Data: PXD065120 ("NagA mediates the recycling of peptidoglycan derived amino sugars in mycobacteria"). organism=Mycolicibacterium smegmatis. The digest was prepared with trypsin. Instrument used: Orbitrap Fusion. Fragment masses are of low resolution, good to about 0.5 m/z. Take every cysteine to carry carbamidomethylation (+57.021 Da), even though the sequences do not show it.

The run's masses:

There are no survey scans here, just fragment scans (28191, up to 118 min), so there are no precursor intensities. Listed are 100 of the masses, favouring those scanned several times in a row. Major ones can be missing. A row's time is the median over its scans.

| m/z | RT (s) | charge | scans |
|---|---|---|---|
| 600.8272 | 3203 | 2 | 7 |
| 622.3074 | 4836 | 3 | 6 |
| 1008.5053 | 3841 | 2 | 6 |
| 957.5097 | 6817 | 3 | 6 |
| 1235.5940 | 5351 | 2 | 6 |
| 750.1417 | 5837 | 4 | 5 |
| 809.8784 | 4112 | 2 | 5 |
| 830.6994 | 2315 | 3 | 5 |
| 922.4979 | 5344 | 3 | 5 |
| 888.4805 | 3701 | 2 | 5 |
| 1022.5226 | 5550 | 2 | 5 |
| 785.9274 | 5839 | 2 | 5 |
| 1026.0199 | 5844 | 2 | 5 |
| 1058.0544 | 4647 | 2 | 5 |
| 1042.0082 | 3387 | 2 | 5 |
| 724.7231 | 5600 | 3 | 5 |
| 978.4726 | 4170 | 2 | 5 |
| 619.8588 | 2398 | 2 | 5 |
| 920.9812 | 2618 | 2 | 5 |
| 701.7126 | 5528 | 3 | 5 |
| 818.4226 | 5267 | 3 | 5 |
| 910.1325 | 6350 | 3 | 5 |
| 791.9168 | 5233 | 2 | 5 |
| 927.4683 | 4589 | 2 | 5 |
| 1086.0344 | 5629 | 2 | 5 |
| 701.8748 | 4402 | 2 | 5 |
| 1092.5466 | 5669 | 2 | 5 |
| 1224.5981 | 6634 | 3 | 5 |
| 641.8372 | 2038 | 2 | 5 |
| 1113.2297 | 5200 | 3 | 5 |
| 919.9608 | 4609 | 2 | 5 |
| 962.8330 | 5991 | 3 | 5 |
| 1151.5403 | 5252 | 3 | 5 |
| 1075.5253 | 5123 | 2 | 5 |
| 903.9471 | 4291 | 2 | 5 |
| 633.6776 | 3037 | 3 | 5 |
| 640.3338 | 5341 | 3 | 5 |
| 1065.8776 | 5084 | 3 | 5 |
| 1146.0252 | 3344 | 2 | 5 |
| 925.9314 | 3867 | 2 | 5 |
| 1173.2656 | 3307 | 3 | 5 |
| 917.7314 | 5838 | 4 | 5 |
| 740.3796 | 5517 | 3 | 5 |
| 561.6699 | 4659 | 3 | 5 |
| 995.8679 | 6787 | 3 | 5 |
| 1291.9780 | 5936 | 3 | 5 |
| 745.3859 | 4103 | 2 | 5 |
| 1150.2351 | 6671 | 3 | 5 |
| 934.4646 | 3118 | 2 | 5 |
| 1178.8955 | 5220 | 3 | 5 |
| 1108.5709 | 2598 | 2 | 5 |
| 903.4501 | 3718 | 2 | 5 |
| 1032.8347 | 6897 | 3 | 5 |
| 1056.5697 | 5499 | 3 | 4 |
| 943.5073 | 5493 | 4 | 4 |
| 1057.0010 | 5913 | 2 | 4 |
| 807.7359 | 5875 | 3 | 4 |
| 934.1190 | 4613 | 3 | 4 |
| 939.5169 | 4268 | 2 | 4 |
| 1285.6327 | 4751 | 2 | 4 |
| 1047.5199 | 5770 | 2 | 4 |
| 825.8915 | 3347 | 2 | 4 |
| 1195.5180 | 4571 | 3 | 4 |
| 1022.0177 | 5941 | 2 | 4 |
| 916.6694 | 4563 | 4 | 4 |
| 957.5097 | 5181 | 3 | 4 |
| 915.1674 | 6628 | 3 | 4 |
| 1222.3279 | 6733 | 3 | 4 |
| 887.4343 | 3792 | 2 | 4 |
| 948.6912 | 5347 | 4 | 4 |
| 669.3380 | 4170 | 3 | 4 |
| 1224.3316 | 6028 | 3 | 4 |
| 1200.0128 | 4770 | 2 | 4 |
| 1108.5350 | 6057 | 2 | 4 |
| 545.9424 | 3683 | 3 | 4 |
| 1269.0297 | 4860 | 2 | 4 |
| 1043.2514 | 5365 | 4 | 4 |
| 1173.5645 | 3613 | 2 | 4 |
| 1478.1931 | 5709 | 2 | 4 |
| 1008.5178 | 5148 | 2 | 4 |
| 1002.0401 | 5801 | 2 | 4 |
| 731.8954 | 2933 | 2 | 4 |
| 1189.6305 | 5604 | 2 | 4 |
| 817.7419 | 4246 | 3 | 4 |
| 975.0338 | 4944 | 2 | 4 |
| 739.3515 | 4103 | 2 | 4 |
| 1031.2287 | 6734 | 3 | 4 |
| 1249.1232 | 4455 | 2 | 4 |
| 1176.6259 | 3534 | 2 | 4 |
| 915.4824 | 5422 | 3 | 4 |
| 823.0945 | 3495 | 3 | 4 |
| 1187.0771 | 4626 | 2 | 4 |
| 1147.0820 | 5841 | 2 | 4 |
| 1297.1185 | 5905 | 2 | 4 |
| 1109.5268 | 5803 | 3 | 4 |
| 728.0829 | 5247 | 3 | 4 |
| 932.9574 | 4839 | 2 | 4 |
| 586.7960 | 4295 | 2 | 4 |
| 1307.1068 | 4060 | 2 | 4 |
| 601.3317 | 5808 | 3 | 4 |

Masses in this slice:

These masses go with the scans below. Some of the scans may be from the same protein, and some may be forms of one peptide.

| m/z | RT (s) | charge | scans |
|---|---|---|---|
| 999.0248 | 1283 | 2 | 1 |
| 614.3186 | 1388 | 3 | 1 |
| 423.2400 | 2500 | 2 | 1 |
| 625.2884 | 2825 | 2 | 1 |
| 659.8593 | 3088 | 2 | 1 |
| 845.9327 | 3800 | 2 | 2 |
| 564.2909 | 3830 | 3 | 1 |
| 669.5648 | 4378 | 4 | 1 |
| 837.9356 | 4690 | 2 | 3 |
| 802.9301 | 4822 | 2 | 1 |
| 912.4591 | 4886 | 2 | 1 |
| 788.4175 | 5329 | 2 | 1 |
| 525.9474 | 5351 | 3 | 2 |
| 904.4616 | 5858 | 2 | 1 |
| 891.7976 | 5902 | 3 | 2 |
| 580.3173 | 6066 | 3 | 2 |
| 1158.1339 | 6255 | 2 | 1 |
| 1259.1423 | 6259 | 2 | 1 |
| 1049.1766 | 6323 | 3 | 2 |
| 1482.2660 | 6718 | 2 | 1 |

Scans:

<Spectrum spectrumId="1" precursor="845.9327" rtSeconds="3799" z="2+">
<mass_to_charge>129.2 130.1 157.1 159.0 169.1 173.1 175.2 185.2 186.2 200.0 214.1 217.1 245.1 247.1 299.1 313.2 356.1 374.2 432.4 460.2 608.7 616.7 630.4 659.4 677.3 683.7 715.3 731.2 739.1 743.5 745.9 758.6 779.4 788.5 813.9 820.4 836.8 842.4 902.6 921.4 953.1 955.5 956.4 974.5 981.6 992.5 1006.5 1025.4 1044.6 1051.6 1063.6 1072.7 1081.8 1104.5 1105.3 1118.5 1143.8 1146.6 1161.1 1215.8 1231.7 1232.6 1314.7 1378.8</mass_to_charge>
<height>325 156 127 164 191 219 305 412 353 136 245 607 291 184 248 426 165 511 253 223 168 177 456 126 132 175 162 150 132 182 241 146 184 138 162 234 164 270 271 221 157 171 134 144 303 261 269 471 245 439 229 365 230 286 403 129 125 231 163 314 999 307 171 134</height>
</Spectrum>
Leading candidate: NVVM(ox)PAAATGFAEQLR [high, 99%]
From: Amidinotransferase (MSMEI_1379, I7FY62)
Peak annotations: 157.1 -> y1-H2O, 175.2 -> y1, 214.1 -> b2, 313.2 -> b3, 460.2 -> b4, 820.4 -> y7, 836.8 -> p-H2O++, 921.4 -> y8, 974.5 -> y9-H2O, 992.5 -> y9, 1063.6 -> y10, 1146.6 -> b12, 1231.7 -> y12, 1232.6 -> y12 iso1, 1378.8 -> y13

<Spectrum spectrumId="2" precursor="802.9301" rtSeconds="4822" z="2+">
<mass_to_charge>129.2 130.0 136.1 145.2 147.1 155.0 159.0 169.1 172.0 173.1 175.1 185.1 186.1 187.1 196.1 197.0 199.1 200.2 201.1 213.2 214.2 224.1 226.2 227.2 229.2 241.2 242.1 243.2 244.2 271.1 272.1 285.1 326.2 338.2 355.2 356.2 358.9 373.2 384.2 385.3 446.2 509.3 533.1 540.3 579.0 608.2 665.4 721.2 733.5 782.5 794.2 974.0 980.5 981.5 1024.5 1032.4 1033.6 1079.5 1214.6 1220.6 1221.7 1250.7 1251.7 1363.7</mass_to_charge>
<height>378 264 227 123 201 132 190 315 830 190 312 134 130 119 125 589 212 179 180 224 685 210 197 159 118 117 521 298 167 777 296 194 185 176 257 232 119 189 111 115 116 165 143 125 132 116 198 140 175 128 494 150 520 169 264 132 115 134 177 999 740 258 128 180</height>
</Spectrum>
Leading candidate: QLIGNVGEEYELLK [high, 99%]
From: Flavin-dependent monooxygenase, oxygenase subunit HsaA (MSMEI_5877, I7FLY1)
Peak annotations: 129.2 -> y1-H2O, 136.1 -> Imm-Y, 147.1 -> y1, 214.2 -> a2, 224.1 -> b2-H2O, 242.1 -> b2, 338.2 -> b3-NH3, 355.2 -> b3, 373.2 -> y3, 384.2 -> a4, 509.3 -> b5-NH3, 540.3 -> y9++, 665.4 -> y5, 794.2 -> p-H2O++, 980.5 -> y8, 981.5 -> y8 iso1, 1079.5 -> y9, 1214.6 -> b11-H2O, 1250.7 -> y11, 1251.7 -> y11 iso1, 1363.7 -> y12

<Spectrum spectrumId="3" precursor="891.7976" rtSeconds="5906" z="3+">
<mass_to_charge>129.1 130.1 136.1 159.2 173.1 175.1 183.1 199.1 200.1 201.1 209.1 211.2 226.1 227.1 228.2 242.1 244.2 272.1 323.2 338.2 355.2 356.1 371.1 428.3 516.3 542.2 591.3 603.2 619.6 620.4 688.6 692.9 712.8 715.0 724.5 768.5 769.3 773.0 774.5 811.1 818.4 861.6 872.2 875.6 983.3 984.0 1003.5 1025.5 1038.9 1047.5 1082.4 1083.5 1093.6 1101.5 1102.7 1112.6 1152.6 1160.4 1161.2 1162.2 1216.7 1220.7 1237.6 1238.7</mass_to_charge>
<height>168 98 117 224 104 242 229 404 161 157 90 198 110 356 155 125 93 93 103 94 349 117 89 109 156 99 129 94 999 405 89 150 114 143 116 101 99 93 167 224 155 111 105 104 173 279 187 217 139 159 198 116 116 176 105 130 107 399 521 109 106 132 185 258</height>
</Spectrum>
Leading candidate: LLQPEQWGGLQADPTVFYEAVRR [fairly high, 90%]
From: Flavin-dependent monooxygenase, oxygenase subunit HsaA (MSMEI_5877, I7FLY1)
Peak annotations: 136.1 -> Imm-Y, 159.2 -> Imm-W, 175.1 -> y1, 199.1 -> a2, 209.1 -> b2-H2O, 227.1 -> b2, 338.2 -> b3-NH3, 355.2 -> b3, 356.1 -> b3 iso1, 619.6 -> y10++, 712.8 -> y12++, 861.6 -> y15++, 983.3 -> y17++, 1047.5 -> y18++, 1160.4 -> y20++, 1220.7 -> y10-NH3, 1237.6 -> y10

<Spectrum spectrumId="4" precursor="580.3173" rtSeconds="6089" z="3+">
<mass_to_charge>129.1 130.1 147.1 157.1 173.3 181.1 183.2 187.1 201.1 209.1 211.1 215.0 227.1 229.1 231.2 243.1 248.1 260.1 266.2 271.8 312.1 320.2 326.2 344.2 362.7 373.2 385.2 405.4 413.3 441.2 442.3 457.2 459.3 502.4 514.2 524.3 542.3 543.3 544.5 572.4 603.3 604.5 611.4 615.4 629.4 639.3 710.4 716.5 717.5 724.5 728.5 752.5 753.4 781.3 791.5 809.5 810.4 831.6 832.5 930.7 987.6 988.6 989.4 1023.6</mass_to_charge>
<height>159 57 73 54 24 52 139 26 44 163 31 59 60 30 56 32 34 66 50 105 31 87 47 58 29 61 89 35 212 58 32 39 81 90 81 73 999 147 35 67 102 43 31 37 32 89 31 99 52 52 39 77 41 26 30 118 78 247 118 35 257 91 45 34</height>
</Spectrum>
Leading candidate: HAGFEPIGVDLTELLK [high, 99%]
From: Amidinotransferase (MSMEI_1379, I7FY62)
Peak annotations: 129.1 -> y1-H2O, 147.1 -> y1, 181.1 -> a2, 209.1 -> b2, 266.2 -> b3, 271.8 -> b5++, 320.2 -> b6++, 373.2 -> y3, 385.2 -> a4, 405.4 -> b8++, 413.3 -> b4, 502.4 -> y4, 514.2 -> a5, 524.3 -> b5-H2O, 542.3 -> b5, 543.3 -> b5 iso1, 603.3 -> y5, 604.5 -> y5 iso1, 639.3 -> b6, 716.5 -> y6, 717.5 -> y6 iso1, 752.5 -> b7, 753.4 -> b7 iso1, 791.5 -> b8-H2O, 809.5 -> b8, 810.4 -> b8 iso1, 831.6 -> y7, 832.5 -> y7 iso1, 930.7 -> y8, 987.6 -> y9, 988.6 -> y9 iso1, 1023.6 -> b10

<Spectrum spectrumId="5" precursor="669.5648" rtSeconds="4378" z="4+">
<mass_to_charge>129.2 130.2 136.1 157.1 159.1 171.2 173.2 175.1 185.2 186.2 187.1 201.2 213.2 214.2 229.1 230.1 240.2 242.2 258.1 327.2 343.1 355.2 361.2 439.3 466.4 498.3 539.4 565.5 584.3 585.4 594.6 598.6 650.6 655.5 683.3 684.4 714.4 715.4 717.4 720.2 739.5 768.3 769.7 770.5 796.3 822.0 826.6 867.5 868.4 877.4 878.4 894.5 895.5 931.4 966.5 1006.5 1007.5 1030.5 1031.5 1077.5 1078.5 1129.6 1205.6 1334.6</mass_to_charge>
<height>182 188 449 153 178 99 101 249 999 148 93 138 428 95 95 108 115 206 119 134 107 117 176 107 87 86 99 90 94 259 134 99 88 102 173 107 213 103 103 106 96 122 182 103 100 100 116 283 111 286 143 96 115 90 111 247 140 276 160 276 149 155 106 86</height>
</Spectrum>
Leading candidate: LVVSDDHEIAYVEQAEYESHWR [high, 99%]
From: DUF4194 domain-containing protein (MSMEG_0369, A0QPE4)
Peak annotations: 136.1 -> Imm-Y, 157.1 -> y1-H2O, 159.1 -> Imm-W, 175.1 -> y1, 185.2 -> a2, 213.2 -> b2, 361.2 -> y2, 439.3 -> y6++ or b8-H2O++, 498.3 -> y3, 539.4 -> y8++, 585.4 -> y4, 683.3 -> y16+++, 714.4 -> y5, 715.4 -> y5 iso1, 717.4 -> y11++, 826.6 -> b15-H2O++, 867.5 -> a8, 877.4 -> y6, 878.4 -> y6 iso1, 895.5 -> b8, 1006.5 -> y7, 1007.5 -> y7 iso1, 1077.5 -> y8, 1078.5 -> y8 iso1, 1205.6 -> y9, 1334.6 -> y10

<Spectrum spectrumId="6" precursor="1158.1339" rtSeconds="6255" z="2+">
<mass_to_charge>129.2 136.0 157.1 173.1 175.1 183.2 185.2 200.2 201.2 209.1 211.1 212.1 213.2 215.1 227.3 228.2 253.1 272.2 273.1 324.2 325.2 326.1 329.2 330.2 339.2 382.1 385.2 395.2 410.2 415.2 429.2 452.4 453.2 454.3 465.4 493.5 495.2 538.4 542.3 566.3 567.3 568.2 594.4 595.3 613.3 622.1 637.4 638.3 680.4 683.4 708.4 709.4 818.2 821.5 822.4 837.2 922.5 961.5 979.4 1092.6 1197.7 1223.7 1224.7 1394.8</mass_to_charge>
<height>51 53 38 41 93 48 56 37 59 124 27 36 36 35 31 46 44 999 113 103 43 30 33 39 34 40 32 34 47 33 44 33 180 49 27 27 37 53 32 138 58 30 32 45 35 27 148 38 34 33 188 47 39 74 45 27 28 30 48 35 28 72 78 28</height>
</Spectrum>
Leading candidate: AHDEIAAITGLPVVSLELVDPR [high, 99%]
From: Amidinotransferase (MSMEI_1379, I7FY62)
Peak annotations: 157.1 -> y1-H2O, 175.1 -> y1, 209.1 -> b2, 272.2 -> y2, 324.2 -> b3, 453.2 -> b4, 454.3 -> b4 iso1, 538.4 -> a5, 566.3 -> b5, 567.3 -> b5 iso1, 637.4 -> b6, 638.3 -> b6 iso1, 680.4 -> a7, 708.4 -> b7, 709.4 -> b7 iso1, 821.5 -> b8, 822.4 -> b8 iso1, 922.5 -> b9, 961.5 -> b10-H2O, 979.4 -> b10, 1092.6 -> b11, 1223.7 -> y11

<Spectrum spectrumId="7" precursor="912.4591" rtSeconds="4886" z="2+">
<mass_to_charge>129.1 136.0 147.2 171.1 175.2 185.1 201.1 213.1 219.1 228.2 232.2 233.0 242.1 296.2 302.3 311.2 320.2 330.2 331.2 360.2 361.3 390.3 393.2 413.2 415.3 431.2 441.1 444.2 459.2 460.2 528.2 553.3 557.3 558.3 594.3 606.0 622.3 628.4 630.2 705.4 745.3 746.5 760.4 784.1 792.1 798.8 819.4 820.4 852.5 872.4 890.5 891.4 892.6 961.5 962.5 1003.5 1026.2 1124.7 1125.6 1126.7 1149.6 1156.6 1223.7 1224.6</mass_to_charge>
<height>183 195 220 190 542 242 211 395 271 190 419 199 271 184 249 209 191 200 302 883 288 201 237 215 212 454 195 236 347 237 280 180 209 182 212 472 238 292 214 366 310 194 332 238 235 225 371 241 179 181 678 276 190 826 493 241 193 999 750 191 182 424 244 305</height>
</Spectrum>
Leading candidate: AGLPDM(ox)VYAANGGFIVGR [high, 99%]
From: Amidinotransferase (MSMEI_1379, I7FY62)
Peak annotations: 129.1 -> b2, 136.0 -> Imm-Y, 175.2 -> y1, 232.2 -> y2, 242.1 -> b3, 311.2 -> a4, 331.2 -> y3, 444.2 -> y4, 705.4 -> y7, 792.1 -> y15++, 819.4 -> y8, 820.4 -> y8 iso1, 872.4 -> y9-H2O, 890.5 -> y9, 891.4 -> y9 iso1, 961.5 -> y10, 962.5 -> y10 iso1, 1124.7 -> y11, 1125.6 -> y11 iso1, 1223.7 -> y12

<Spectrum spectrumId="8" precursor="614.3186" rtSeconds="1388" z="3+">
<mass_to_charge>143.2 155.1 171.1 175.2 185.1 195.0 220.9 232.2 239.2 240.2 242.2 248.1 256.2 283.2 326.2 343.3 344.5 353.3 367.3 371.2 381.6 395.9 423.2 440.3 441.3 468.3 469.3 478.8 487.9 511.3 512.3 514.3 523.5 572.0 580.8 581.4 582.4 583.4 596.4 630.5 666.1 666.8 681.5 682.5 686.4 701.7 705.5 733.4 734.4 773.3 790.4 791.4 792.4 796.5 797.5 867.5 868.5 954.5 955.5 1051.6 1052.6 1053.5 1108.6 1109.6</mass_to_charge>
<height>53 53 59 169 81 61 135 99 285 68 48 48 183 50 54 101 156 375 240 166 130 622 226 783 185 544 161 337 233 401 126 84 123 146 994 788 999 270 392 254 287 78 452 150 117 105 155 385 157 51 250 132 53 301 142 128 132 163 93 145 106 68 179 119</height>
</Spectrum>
Leading candidate: VRPDQHGPSADVAAPPAR [high, 99%]
From: Amidinotransferase (MSMEI_1379, I7FY62)
Peak annotations: 175.2 -> y1, 220.9 -> y4++, 239.2 -> b2-NH3, 256.2 -> b2, 326.2 -> y3-NH3, 343.3 -> y3, 353.3 -> b3, 367.3 -> b6++, 395.9 -> b7++, 423.2 -> y4-NH3, 440.3 -> y4, 441.3 -> y4 iso1, 468.3 -> b4, 469.3 -> b4 iso1, 478.8 -> b9-H2O++, 487.9 -> b9++, 511.3 -> y5, 512.3 -> y5 iso1, 514.3 -> b10-H2O++, 523.5 -> b10++, 572.0 -> b11-H2O++, 580.8 -> b11++, 582.4 -> y6, 583.4 -> y6 iso1, 596.4 -> b5, 630.5 -> b12++, 666.1 -> b13++, 681.5 -> y7, 682.5 -> y7 iso1, 701.7 -> b14++, 733.4 -> b6, 734.4 -> b6 iso1, 790.4 -> b7, 791.4 -> b7 iso1, 796.5 -> y8, 797.5 -> y8 iso1, 867.5 -> y9, 954.5 -> y10, 955.5 -> y10 iso1, 1051.6 -> y11, 1052.6 -> y11 iso1, 1108.6 -> y12, 1109.6 -> y12 iso1

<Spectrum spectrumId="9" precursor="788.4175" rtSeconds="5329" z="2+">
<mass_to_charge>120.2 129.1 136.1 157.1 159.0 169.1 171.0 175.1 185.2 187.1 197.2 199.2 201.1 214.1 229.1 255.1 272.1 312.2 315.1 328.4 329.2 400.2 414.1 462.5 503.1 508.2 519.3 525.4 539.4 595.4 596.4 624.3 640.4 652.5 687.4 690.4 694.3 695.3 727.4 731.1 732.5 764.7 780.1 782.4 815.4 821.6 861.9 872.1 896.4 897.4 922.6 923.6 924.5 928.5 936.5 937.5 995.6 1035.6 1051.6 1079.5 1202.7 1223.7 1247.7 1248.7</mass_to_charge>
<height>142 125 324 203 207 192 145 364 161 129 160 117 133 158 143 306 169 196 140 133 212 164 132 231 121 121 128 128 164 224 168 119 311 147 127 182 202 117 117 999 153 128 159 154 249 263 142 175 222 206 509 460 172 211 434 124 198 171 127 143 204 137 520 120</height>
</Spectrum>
Leading candidate: DGRPVDFGSFLIPR [high, 99%]
From: Flavin-dependent monooxygenase, oxygenase subunit HsaA (MSMEI_5877, I7FLY1)
Peak annotations: 120.2 -> Imm-F, 157.1 -> y1-H2O, 175.1 -> y1, 272.1 -> y2, 312.2 -> b3-NH3, 329.2 -> b3, 508.2 -> b5-NH3, 525.4 -> b5, 624.3 -> y11++, 640.4 -> b6, 731.1 -> y13++, 732.5 -> y6, 936.5 -> y8, 937.5 -> y8 iso1, 1051.6 -> y9, 1247.7 -> y11, 1248.7 -> y11 iso1

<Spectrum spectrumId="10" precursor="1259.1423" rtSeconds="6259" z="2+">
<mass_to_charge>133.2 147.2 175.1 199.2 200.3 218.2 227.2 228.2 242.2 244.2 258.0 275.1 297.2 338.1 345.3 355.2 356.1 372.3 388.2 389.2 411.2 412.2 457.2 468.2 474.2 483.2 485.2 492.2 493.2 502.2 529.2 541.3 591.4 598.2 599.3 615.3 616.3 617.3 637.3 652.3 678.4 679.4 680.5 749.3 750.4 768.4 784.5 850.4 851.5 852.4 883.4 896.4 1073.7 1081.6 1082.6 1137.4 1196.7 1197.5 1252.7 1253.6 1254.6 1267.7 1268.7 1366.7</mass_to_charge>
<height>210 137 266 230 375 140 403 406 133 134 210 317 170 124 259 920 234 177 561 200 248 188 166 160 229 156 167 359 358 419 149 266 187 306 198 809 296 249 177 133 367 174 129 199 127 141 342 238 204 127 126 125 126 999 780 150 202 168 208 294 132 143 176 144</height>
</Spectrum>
Against scan 3, the neutral mass is about 156.10 Da lighter. The peaks in common include scan 3's b2, b3 and y1. Shifted by that mass: scan 3's y10 to 1081.6 (y9 here).
Leading candidate: LLQPEQWGGLQADPTVFYEAVR [high, 99%]
From: Flavin-dependent monooxygenase, oxygenase subunit HsaA (MSMEI_5877, I7FLY1)
Peak annotations: 175.1 -> y1, 199.2 -> a2, 227.2 -> b2, 338.1 -> b3-NH3, 345.3 -> y3, 355.2 -> b3, 356.1 -> b3 iso1, 457.2 -> y4-NH3, 474.2 -> y4, 637.3 -> y5, 784.5 -> y6, 883.4 -> y7, 1081.6 -> y9, 1082.6 -> y9 iso1, 1196.7 -> y10, 1197.5 -> y10 iso1, 1267.7 -> y11

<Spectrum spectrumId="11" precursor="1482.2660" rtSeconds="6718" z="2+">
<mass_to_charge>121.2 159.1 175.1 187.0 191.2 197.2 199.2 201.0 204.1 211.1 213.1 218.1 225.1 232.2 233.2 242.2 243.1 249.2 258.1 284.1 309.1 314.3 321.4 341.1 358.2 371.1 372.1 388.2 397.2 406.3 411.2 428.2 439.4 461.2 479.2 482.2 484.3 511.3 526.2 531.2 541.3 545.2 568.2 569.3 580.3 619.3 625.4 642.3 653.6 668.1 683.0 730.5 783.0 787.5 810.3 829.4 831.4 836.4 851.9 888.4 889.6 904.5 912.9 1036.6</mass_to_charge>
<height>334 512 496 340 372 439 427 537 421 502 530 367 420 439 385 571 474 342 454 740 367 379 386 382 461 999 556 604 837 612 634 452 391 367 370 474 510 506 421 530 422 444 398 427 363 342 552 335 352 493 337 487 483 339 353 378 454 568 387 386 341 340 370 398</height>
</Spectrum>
Leading candidate: LQELYPDAIEVATADAYVLGLNVVSDGK [fairly high, 90%]
From: Amidinotransferase (MSMEI_1379, I7FY62)
Peak annotations: 204.1 -> y2, 242.2 -> b2, 371.1 -> b3, 406.3 -> y4, 484.3 -> b4, 831.4 -> y8, 888.4 -> y9

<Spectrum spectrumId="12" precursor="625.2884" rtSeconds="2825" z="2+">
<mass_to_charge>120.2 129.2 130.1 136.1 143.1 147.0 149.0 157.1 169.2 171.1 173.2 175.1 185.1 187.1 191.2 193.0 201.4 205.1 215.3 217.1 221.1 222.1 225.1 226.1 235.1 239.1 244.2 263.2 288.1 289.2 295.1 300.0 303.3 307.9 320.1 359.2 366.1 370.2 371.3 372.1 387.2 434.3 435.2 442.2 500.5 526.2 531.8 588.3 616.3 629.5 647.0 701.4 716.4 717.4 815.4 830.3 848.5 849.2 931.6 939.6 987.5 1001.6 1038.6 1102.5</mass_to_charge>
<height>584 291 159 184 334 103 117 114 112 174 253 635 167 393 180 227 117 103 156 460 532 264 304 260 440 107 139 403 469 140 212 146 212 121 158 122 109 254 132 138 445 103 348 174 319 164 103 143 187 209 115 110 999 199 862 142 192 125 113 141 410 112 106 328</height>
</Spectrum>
Leading candidate: FDGDVSELPDR [high, 99%]
From: DUF4194 domain-containing protein (MSMEG_0369, A0QPE4)
Peak annotations: 157.1 -> y1-H2O, 175.1 -> y1, 235.1 -> a2, 263.2 -> b2, 320.1 -> b3, 370.2 -> y3-NH3, 387.2 -> y3, 435.2 -> b4, 500.5 -> y4, 616.3 -> p-H2O++, 629.5 -> y5, 716.4 -> y6, 717.4 -> y6 iso1, 815.4 -> y7, 987.5 -> y9, 1102.5 -> y10

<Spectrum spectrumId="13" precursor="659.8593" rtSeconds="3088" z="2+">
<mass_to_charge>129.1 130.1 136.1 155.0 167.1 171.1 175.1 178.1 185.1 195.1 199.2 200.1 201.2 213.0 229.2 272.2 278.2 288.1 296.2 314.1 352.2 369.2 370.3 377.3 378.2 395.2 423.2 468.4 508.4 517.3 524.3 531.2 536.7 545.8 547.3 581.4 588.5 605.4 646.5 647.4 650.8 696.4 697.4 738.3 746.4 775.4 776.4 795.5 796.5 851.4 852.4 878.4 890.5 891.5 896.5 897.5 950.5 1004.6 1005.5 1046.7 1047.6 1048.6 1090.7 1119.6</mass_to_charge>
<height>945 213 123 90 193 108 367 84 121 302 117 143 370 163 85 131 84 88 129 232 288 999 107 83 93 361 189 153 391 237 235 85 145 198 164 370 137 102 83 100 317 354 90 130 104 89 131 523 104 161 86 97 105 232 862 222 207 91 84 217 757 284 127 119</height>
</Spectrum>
Leading candidate: DLGHTVDLVPPR [high, 99%]
From: Amidinotransferase (MSMEI_1379, I7FY62)
Peak annotations: 175.1 -> y1, 201.2 -> a2, 229.2 -> b2, 272.2 -> y2, 352.2 -> y3-NH3, 369.2 -> y3, 370.3 -> y3 iso1, 395.2 -> a4, 423.2 -> b4, 468.4 -> y4, 517.3 -> y9++, 524.3 -> b5, 545.8 -> y10++, 581.4 -> y5, 605.4 -> b6-H2O, 650.8 -> p-H2O++, 696.4 -> y6, 697.4 -> y6 iso1, 738.3 -> b7, 795.5 -> y7, 796.5 -> y7 iso1, 851.4 -> b8, 852.4 -> b8 iso1, 896.5 -> y8, 897.5 -> y8 iso1, 950.5 -> b9, 1047.6 -> b10, 1048.6 -> b10 iso1, 1090.7 -> y10

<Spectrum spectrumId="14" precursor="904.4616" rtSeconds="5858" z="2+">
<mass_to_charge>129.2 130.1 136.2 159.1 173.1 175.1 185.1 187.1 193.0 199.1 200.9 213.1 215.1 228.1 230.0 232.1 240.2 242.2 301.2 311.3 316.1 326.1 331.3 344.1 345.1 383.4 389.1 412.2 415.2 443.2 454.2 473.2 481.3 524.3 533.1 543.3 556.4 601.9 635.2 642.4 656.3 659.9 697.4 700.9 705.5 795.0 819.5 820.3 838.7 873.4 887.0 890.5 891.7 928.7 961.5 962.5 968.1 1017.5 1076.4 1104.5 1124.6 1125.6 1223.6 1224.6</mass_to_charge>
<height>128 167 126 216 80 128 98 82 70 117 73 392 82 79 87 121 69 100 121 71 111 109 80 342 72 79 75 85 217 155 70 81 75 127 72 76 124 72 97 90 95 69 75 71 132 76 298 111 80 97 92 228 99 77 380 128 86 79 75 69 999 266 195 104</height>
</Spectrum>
Against scan 7, this peptide measures about 16.00 Da lighter. Shared peaks include that scan's y2, y3, y7, y8, y9, y10, y11 and y12.
Leading candidate: AGLPDMVYAANGGFIVGR [high, 99%]
From: Amidinotransferase (MSMEI_1379, I7FY62)
Peak annotations: 129.2 -> b2, 136.2 -> Imm-Y, 175.1 -> y1, 215.1 -> y2-NH3, 232.1 -> y2, 242.2 -> b3, 311.3 -> a4, 331.3 -> y3, 454.2 -> b5, 481.3 -> y10++, 656.3 -> a7, 705.5 -> y7, 819.5 -> y8, 820.3 -> y8 iso1, 890.5 -> y9, 961.5 -> y10, 962.5 -> y10 iso1, 1124.6 -> y11, 1125.6 -> y11 iso1, 1223.6 -> y12, 1224.6 -> y12 iso1

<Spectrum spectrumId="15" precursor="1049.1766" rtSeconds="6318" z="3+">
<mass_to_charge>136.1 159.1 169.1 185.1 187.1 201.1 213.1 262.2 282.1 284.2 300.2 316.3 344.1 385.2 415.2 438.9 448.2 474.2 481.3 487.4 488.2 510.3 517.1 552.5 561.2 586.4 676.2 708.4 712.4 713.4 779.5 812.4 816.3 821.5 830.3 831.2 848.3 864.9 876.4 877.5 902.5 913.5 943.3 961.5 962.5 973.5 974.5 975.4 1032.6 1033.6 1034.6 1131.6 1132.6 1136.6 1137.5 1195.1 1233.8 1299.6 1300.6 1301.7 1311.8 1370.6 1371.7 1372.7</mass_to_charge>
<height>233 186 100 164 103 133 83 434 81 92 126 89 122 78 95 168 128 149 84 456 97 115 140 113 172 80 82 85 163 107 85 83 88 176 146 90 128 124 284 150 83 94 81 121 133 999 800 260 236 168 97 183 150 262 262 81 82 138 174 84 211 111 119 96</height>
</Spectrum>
Leading candidate: FYHLDTALAVLDDTTVAYYPPAFSPDSR [high, 99%]
From: Amidinotransferase (MSMEI_1379, I7FY62)
Peak annotations: 136.1 -> Imm-Y, 262.2 -> y2, 438.9 -> y8++, 448.2 -> b3, 474.2 -> y4, 481.3 -> b8++, 487.4 -> y9++, 561.2 -> y5, 676.2 -> b5, 708.4 -> y6, 779.5 -> y7, 848.3 -> b7, 876.4 -> y8, 877.5 -> y8 iso1, 961.5 -> b8, 973.5 -> y9, 1032.6 -> b9, 1033.6 -> b9 iso1, 1131.6 -> b10, 1132.6 -> b10 iso1, 1136.6 -> y10, 1299.6 -> y11, 1370.6 -> y12, 1371.7 -> y12 iso1

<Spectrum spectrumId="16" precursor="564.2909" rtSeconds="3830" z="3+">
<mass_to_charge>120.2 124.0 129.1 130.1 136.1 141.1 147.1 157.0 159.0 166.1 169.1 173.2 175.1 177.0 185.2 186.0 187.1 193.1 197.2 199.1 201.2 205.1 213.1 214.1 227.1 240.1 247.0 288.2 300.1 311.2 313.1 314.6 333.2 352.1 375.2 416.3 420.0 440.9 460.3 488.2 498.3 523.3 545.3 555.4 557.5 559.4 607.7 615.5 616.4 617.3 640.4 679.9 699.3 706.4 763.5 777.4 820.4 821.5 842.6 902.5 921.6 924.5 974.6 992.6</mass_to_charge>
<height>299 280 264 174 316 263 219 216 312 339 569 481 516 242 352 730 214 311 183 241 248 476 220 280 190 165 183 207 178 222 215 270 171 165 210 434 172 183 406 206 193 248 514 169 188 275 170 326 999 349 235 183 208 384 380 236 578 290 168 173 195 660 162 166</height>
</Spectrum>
Same neutral mass as scan 1, in a different charge state. The peaks in common include scan 1's b2, b3, b4, y1, y7, y8 and y9.
Leading candidate: NVVM(ox)PAAATGFAEQLR [high, 99%]
From: Amidinotransferase (MSMEI_1379, I7FY62)
Peak annotations: 120.2 -> Imm-F, 175.1 -> y1, 186.0 -> a2, 214.1 -> b2, 288.2 -> y2, 313.1 -> b3, 416.3 -> y3, 460.3 -> b4, 545.3 -> y4, 616.4 -> y5, 617.3 -> y5 iso1, 699.3 -> b7, 763.5 -> y6, 820.4 -> y7, 821.5 -> y7 iso1, 921.6 -> y8, 974.6 -> y9-H2O, 992.6 -> y9

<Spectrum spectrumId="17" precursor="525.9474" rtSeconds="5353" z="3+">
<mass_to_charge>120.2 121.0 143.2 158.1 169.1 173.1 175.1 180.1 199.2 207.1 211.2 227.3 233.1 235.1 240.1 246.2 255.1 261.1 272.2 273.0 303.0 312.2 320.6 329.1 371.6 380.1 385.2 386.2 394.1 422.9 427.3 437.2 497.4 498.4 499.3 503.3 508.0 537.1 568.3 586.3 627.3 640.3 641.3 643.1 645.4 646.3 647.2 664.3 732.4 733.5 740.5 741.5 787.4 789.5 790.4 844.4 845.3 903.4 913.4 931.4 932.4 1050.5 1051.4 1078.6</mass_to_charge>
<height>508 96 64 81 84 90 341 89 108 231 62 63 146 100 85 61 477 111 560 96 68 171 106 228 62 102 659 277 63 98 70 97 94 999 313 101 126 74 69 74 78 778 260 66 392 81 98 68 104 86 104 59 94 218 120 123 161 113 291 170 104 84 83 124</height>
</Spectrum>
Same neutral mass as scan 9, in a different charge state and at about the same time. Recurring here: scan 9's b3, b6, y1, y2 and y6.
Leading candidate: DGRPVDFGSFLIPR [high, 99%]
From: Flavin-dependent monooxygenase, oxygenase subunit HsaA (MSMEI_5877, I7FLY1)
Peak annotations: 120.2 -> Imm-F, 158.1 -> y1-NH3, 173.1 -> b2, 175.1 -> y1, 255.1 -> y2-NH3, 272.2 -> y2, 312.2 -> b3-NH3, 320.6 -> b6++, 329.1 -> b3, 385.2 -> y3, 394.1 -> b7++, 422.9 -> b8++, 498.4 -> y4, 499.3 -> y4 iso1, 640.3 -> b6, 641.3 -> b6 iso1, 645.4 -> y5, 646.3 -> y5 iso1, 732.4 -> y6, 787.4 -> b7, 789.5 -> y7, 790.4 -> y7 iso1, 844.4 -> b8, 913.4 -> b9-H2O, 931.4 -> b9, 932.4 -> b9 iso1, 1078.6 -> b10

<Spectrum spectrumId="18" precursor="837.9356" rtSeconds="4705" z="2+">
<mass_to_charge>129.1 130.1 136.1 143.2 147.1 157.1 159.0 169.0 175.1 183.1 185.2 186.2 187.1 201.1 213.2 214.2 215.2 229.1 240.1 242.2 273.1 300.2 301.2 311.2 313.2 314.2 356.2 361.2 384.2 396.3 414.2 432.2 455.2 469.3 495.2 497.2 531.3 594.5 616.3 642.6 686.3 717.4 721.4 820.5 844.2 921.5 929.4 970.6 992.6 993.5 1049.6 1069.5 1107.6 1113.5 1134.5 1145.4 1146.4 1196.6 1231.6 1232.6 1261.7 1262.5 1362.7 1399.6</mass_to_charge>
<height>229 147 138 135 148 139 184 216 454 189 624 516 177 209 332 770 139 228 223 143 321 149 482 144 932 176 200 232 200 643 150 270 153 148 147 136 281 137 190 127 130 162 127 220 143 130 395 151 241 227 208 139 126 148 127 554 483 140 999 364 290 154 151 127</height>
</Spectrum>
Compared with scan 1, this peptide measures about 15.99 Da lighter. Recurring here: scan 1's b2, b3, y1, y7, y8, y9 and y12. Shifted by that mass: scan 1's y13 to 1362.7.
Leading candidate: NVVMPAAATGFAEQLR [high, 99%]
From: Amidinotransferase (MSMEI_1379, I7FY62)
Peak annotations: 157.1 -> y1-H2O, 175.1 -> y1, 214.2 -> b2, 313.2 -> b3, 616.3 -> y5 or y12++, 820.5 -> y7, 921.5 -> y8, 992.6 -> y9, 1113.5 -> b12-NH3, 1134.5 -> y11, 1231.6 -> y12, 1232.6 -> y12 iso1, 1362.7 -> y13

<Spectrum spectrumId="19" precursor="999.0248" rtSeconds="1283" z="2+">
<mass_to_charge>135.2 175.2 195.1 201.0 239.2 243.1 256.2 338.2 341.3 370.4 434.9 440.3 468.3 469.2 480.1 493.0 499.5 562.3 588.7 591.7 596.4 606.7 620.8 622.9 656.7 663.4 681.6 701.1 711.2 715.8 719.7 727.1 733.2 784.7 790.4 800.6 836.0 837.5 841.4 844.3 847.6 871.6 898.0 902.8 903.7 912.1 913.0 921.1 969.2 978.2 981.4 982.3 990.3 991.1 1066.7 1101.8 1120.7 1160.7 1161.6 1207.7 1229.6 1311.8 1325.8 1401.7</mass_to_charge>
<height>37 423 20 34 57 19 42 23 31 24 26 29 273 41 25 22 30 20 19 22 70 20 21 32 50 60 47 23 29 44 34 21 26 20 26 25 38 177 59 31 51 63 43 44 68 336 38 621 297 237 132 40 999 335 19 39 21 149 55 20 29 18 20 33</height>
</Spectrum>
Compared with scan 8, this peptide measures about 156.10 Da heavier. Shared peaks include that scan's b2, b4, b6, b7 and y1. Moved by the same mass: that scan's y3 to 499.5 (y4 here), y7 to 837.5 (y8 here), y11 to 1207.7 (y12 here).
Leading candidate: VRPDQHGPSADVAAPPARR [high, 99%]
From: Amidinotransferase (MSMEI_1379, I7FY62)
Peak annotations: 175.2 -> y1, 239.2 -> b2-NH3, 256.2 -> b2, 440.3 -> a4, 468.3 -> b4, 469.2 -> b4 iso1, 499.5 -> y4, 733.2 -> b6, 790.4 -> b7, 837.5 -> y8, 871.6 -> y17++, 912.1 -> b18++, 990.3 -> p-H2O++, 1160.7 -> b11, 1161.6 -> b11 iso1, 1207.7 -> y12

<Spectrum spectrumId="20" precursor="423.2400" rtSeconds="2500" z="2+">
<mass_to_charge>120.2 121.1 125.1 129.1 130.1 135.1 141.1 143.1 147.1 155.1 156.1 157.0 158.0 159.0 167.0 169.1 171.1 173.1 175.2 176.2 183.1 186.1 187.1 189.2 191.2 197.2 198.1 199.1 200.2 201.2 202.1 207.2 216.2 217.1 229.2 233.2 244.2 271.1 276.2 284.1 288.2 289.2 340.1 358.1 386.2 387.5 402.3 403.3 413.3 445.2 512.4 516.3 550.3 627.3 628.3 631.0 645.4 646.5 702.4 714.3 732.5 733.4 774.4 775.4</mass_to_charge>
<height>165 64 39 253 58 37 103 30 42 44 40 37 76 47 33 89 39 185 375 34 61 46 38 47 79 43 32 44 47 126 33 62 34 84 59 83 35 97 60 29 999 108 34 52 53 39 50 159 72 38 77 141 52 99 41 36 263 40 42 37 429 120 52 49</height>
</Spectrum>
Leading candidate: LSELDLR [high, 99%]
From: DUF4194 domain-containing protein (MSMEG_0369, A0QPE4)
Peak annotations: 173.1 -> a2, 175.2 -> y1, 183.1 -> b2-H2O, 201.2 -> b2, 271.1 -> y2-NH3, 288.2 -> y2, 386.2 -> y3-NH3, 403.3 -> y3, 516.3 -> y4, 627.3 -> y5-H2O, 628.3 -> y5-H2O iso1, 645.4 -> y5, 646.5 -> y5 iso1, 732.5 -> y6, 733.4 -> y6 iso1

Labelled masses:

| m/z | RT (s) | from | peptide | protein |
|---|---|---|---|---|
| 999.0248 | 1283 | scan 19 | VRPDQHGPSADVAAPPARR | Amidinotransferase (I7FY62) |
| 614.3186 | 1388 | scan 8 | VRPDQHGPSADVAAPPAR | Amidinotransferase (I7FY62) |
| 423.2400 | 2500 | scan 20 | LSELDLR | DUF4194 domain-containing protein (A0QPE4) |
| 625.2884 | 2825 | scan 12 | FDGDVSELPDR | DUF4194 domain-containing protein (A0QPE4) |
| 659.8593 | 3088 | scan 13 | DLGHTVDLVPPR | Amidinotransferase (I7FY62) |
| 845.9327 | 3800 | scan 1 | NVVM(ox)PAAATGFAEQLR | Amidinotransferase (I7FY62) |
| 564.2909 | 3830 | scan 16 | NVVM(ox)PAAATGFAEQLR | Amidinotransferase (I7FY62) |
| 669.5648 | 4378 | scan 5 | LVVSDDHEIAYVEQAEYESHWR | DUF4194 domain-containing protein (A0QPE4) |
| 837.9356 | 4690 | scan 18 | NVVMPAAATGFAEQLR | Amidinotransferase (I7FY62) |
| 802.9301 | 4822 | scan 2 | QLIGNVGEEYELLK | Flavin-dependent monooxygenase, oxygenase subunit HsaA (I7FLY1) |
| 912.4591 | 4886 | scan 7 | AGLPDM(ox)VYAANGGFIVGR | Amidinotransferase (I7FY62) |
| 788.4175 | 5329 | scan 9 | DGRPVDFGSFLIPR | Flavin-dependent monooxygenase, oxygenase subunit HsaA (I7FLY1) |
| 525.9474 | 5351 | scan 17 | DGRPVDFGSFLIPR | Flavin-dependent monooxygenase, oxygenase subunit HsaA (I7FLY1) |
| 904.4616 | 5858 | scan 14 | AGLPDMVYAANGGFIVGR | Amidinotransferase (I7FY62) |
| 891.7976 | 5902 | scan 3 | LLQPEQWGGLQADPTVFYEAVRR | Flavin-dependent monooxygenase, oxygenase subunit HsaA (I7FLY1) |
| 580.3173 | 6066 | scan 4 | HAGFEPIGVDLTELLK | Amidinotransferase (I7FY62) |
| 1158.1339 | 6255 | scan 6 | AHDEIAAITGLPVVSLELVDPR | Amidinotransferase (I7FY62) |
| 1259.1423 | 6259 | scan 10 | LLQPEQWGGLQADPTVFYEAVR | Flavin-dependent monooxygenase, oxygenase subunit HsaA (I7FLY1) |
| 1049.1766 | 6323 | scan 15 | FYHLDTALAVLDDTTVAYYPPAFSPDSR | Amidinotransferase (I7FY62) |
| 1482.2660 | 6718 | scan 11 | LQELYPDAIEVATADAYVLGLNVVSDGK | Amidinotransferase (I7FY62) |

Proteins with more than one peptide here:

- Scans 1, 4, 6, 7, 8, 11, 13, 14, 15, 16, 18 and 19: 9 peptides of Amidinotransferase (MSMEI_1379, I7FY62). These scans cover residues 22-40, 88-117, 179-228 and 231-290 of its 304 residues.
- Scans 2, 3, 9, 10 and 17: 4 peptides of Flavin-dependent monooxygenase, oxygenase subunit HsaA (MSMEI_5877, I7FLY1). These scans cover residues 52-74, 162-175 and 298-311 of its 396 residues.
- Scans 5, 12 and 20: 3 peptides of DUF4194 domain-containing protein (MSMEG_0369, A0QPE4). These scans cover residues 29-39 and 76-104 of its 240 residues.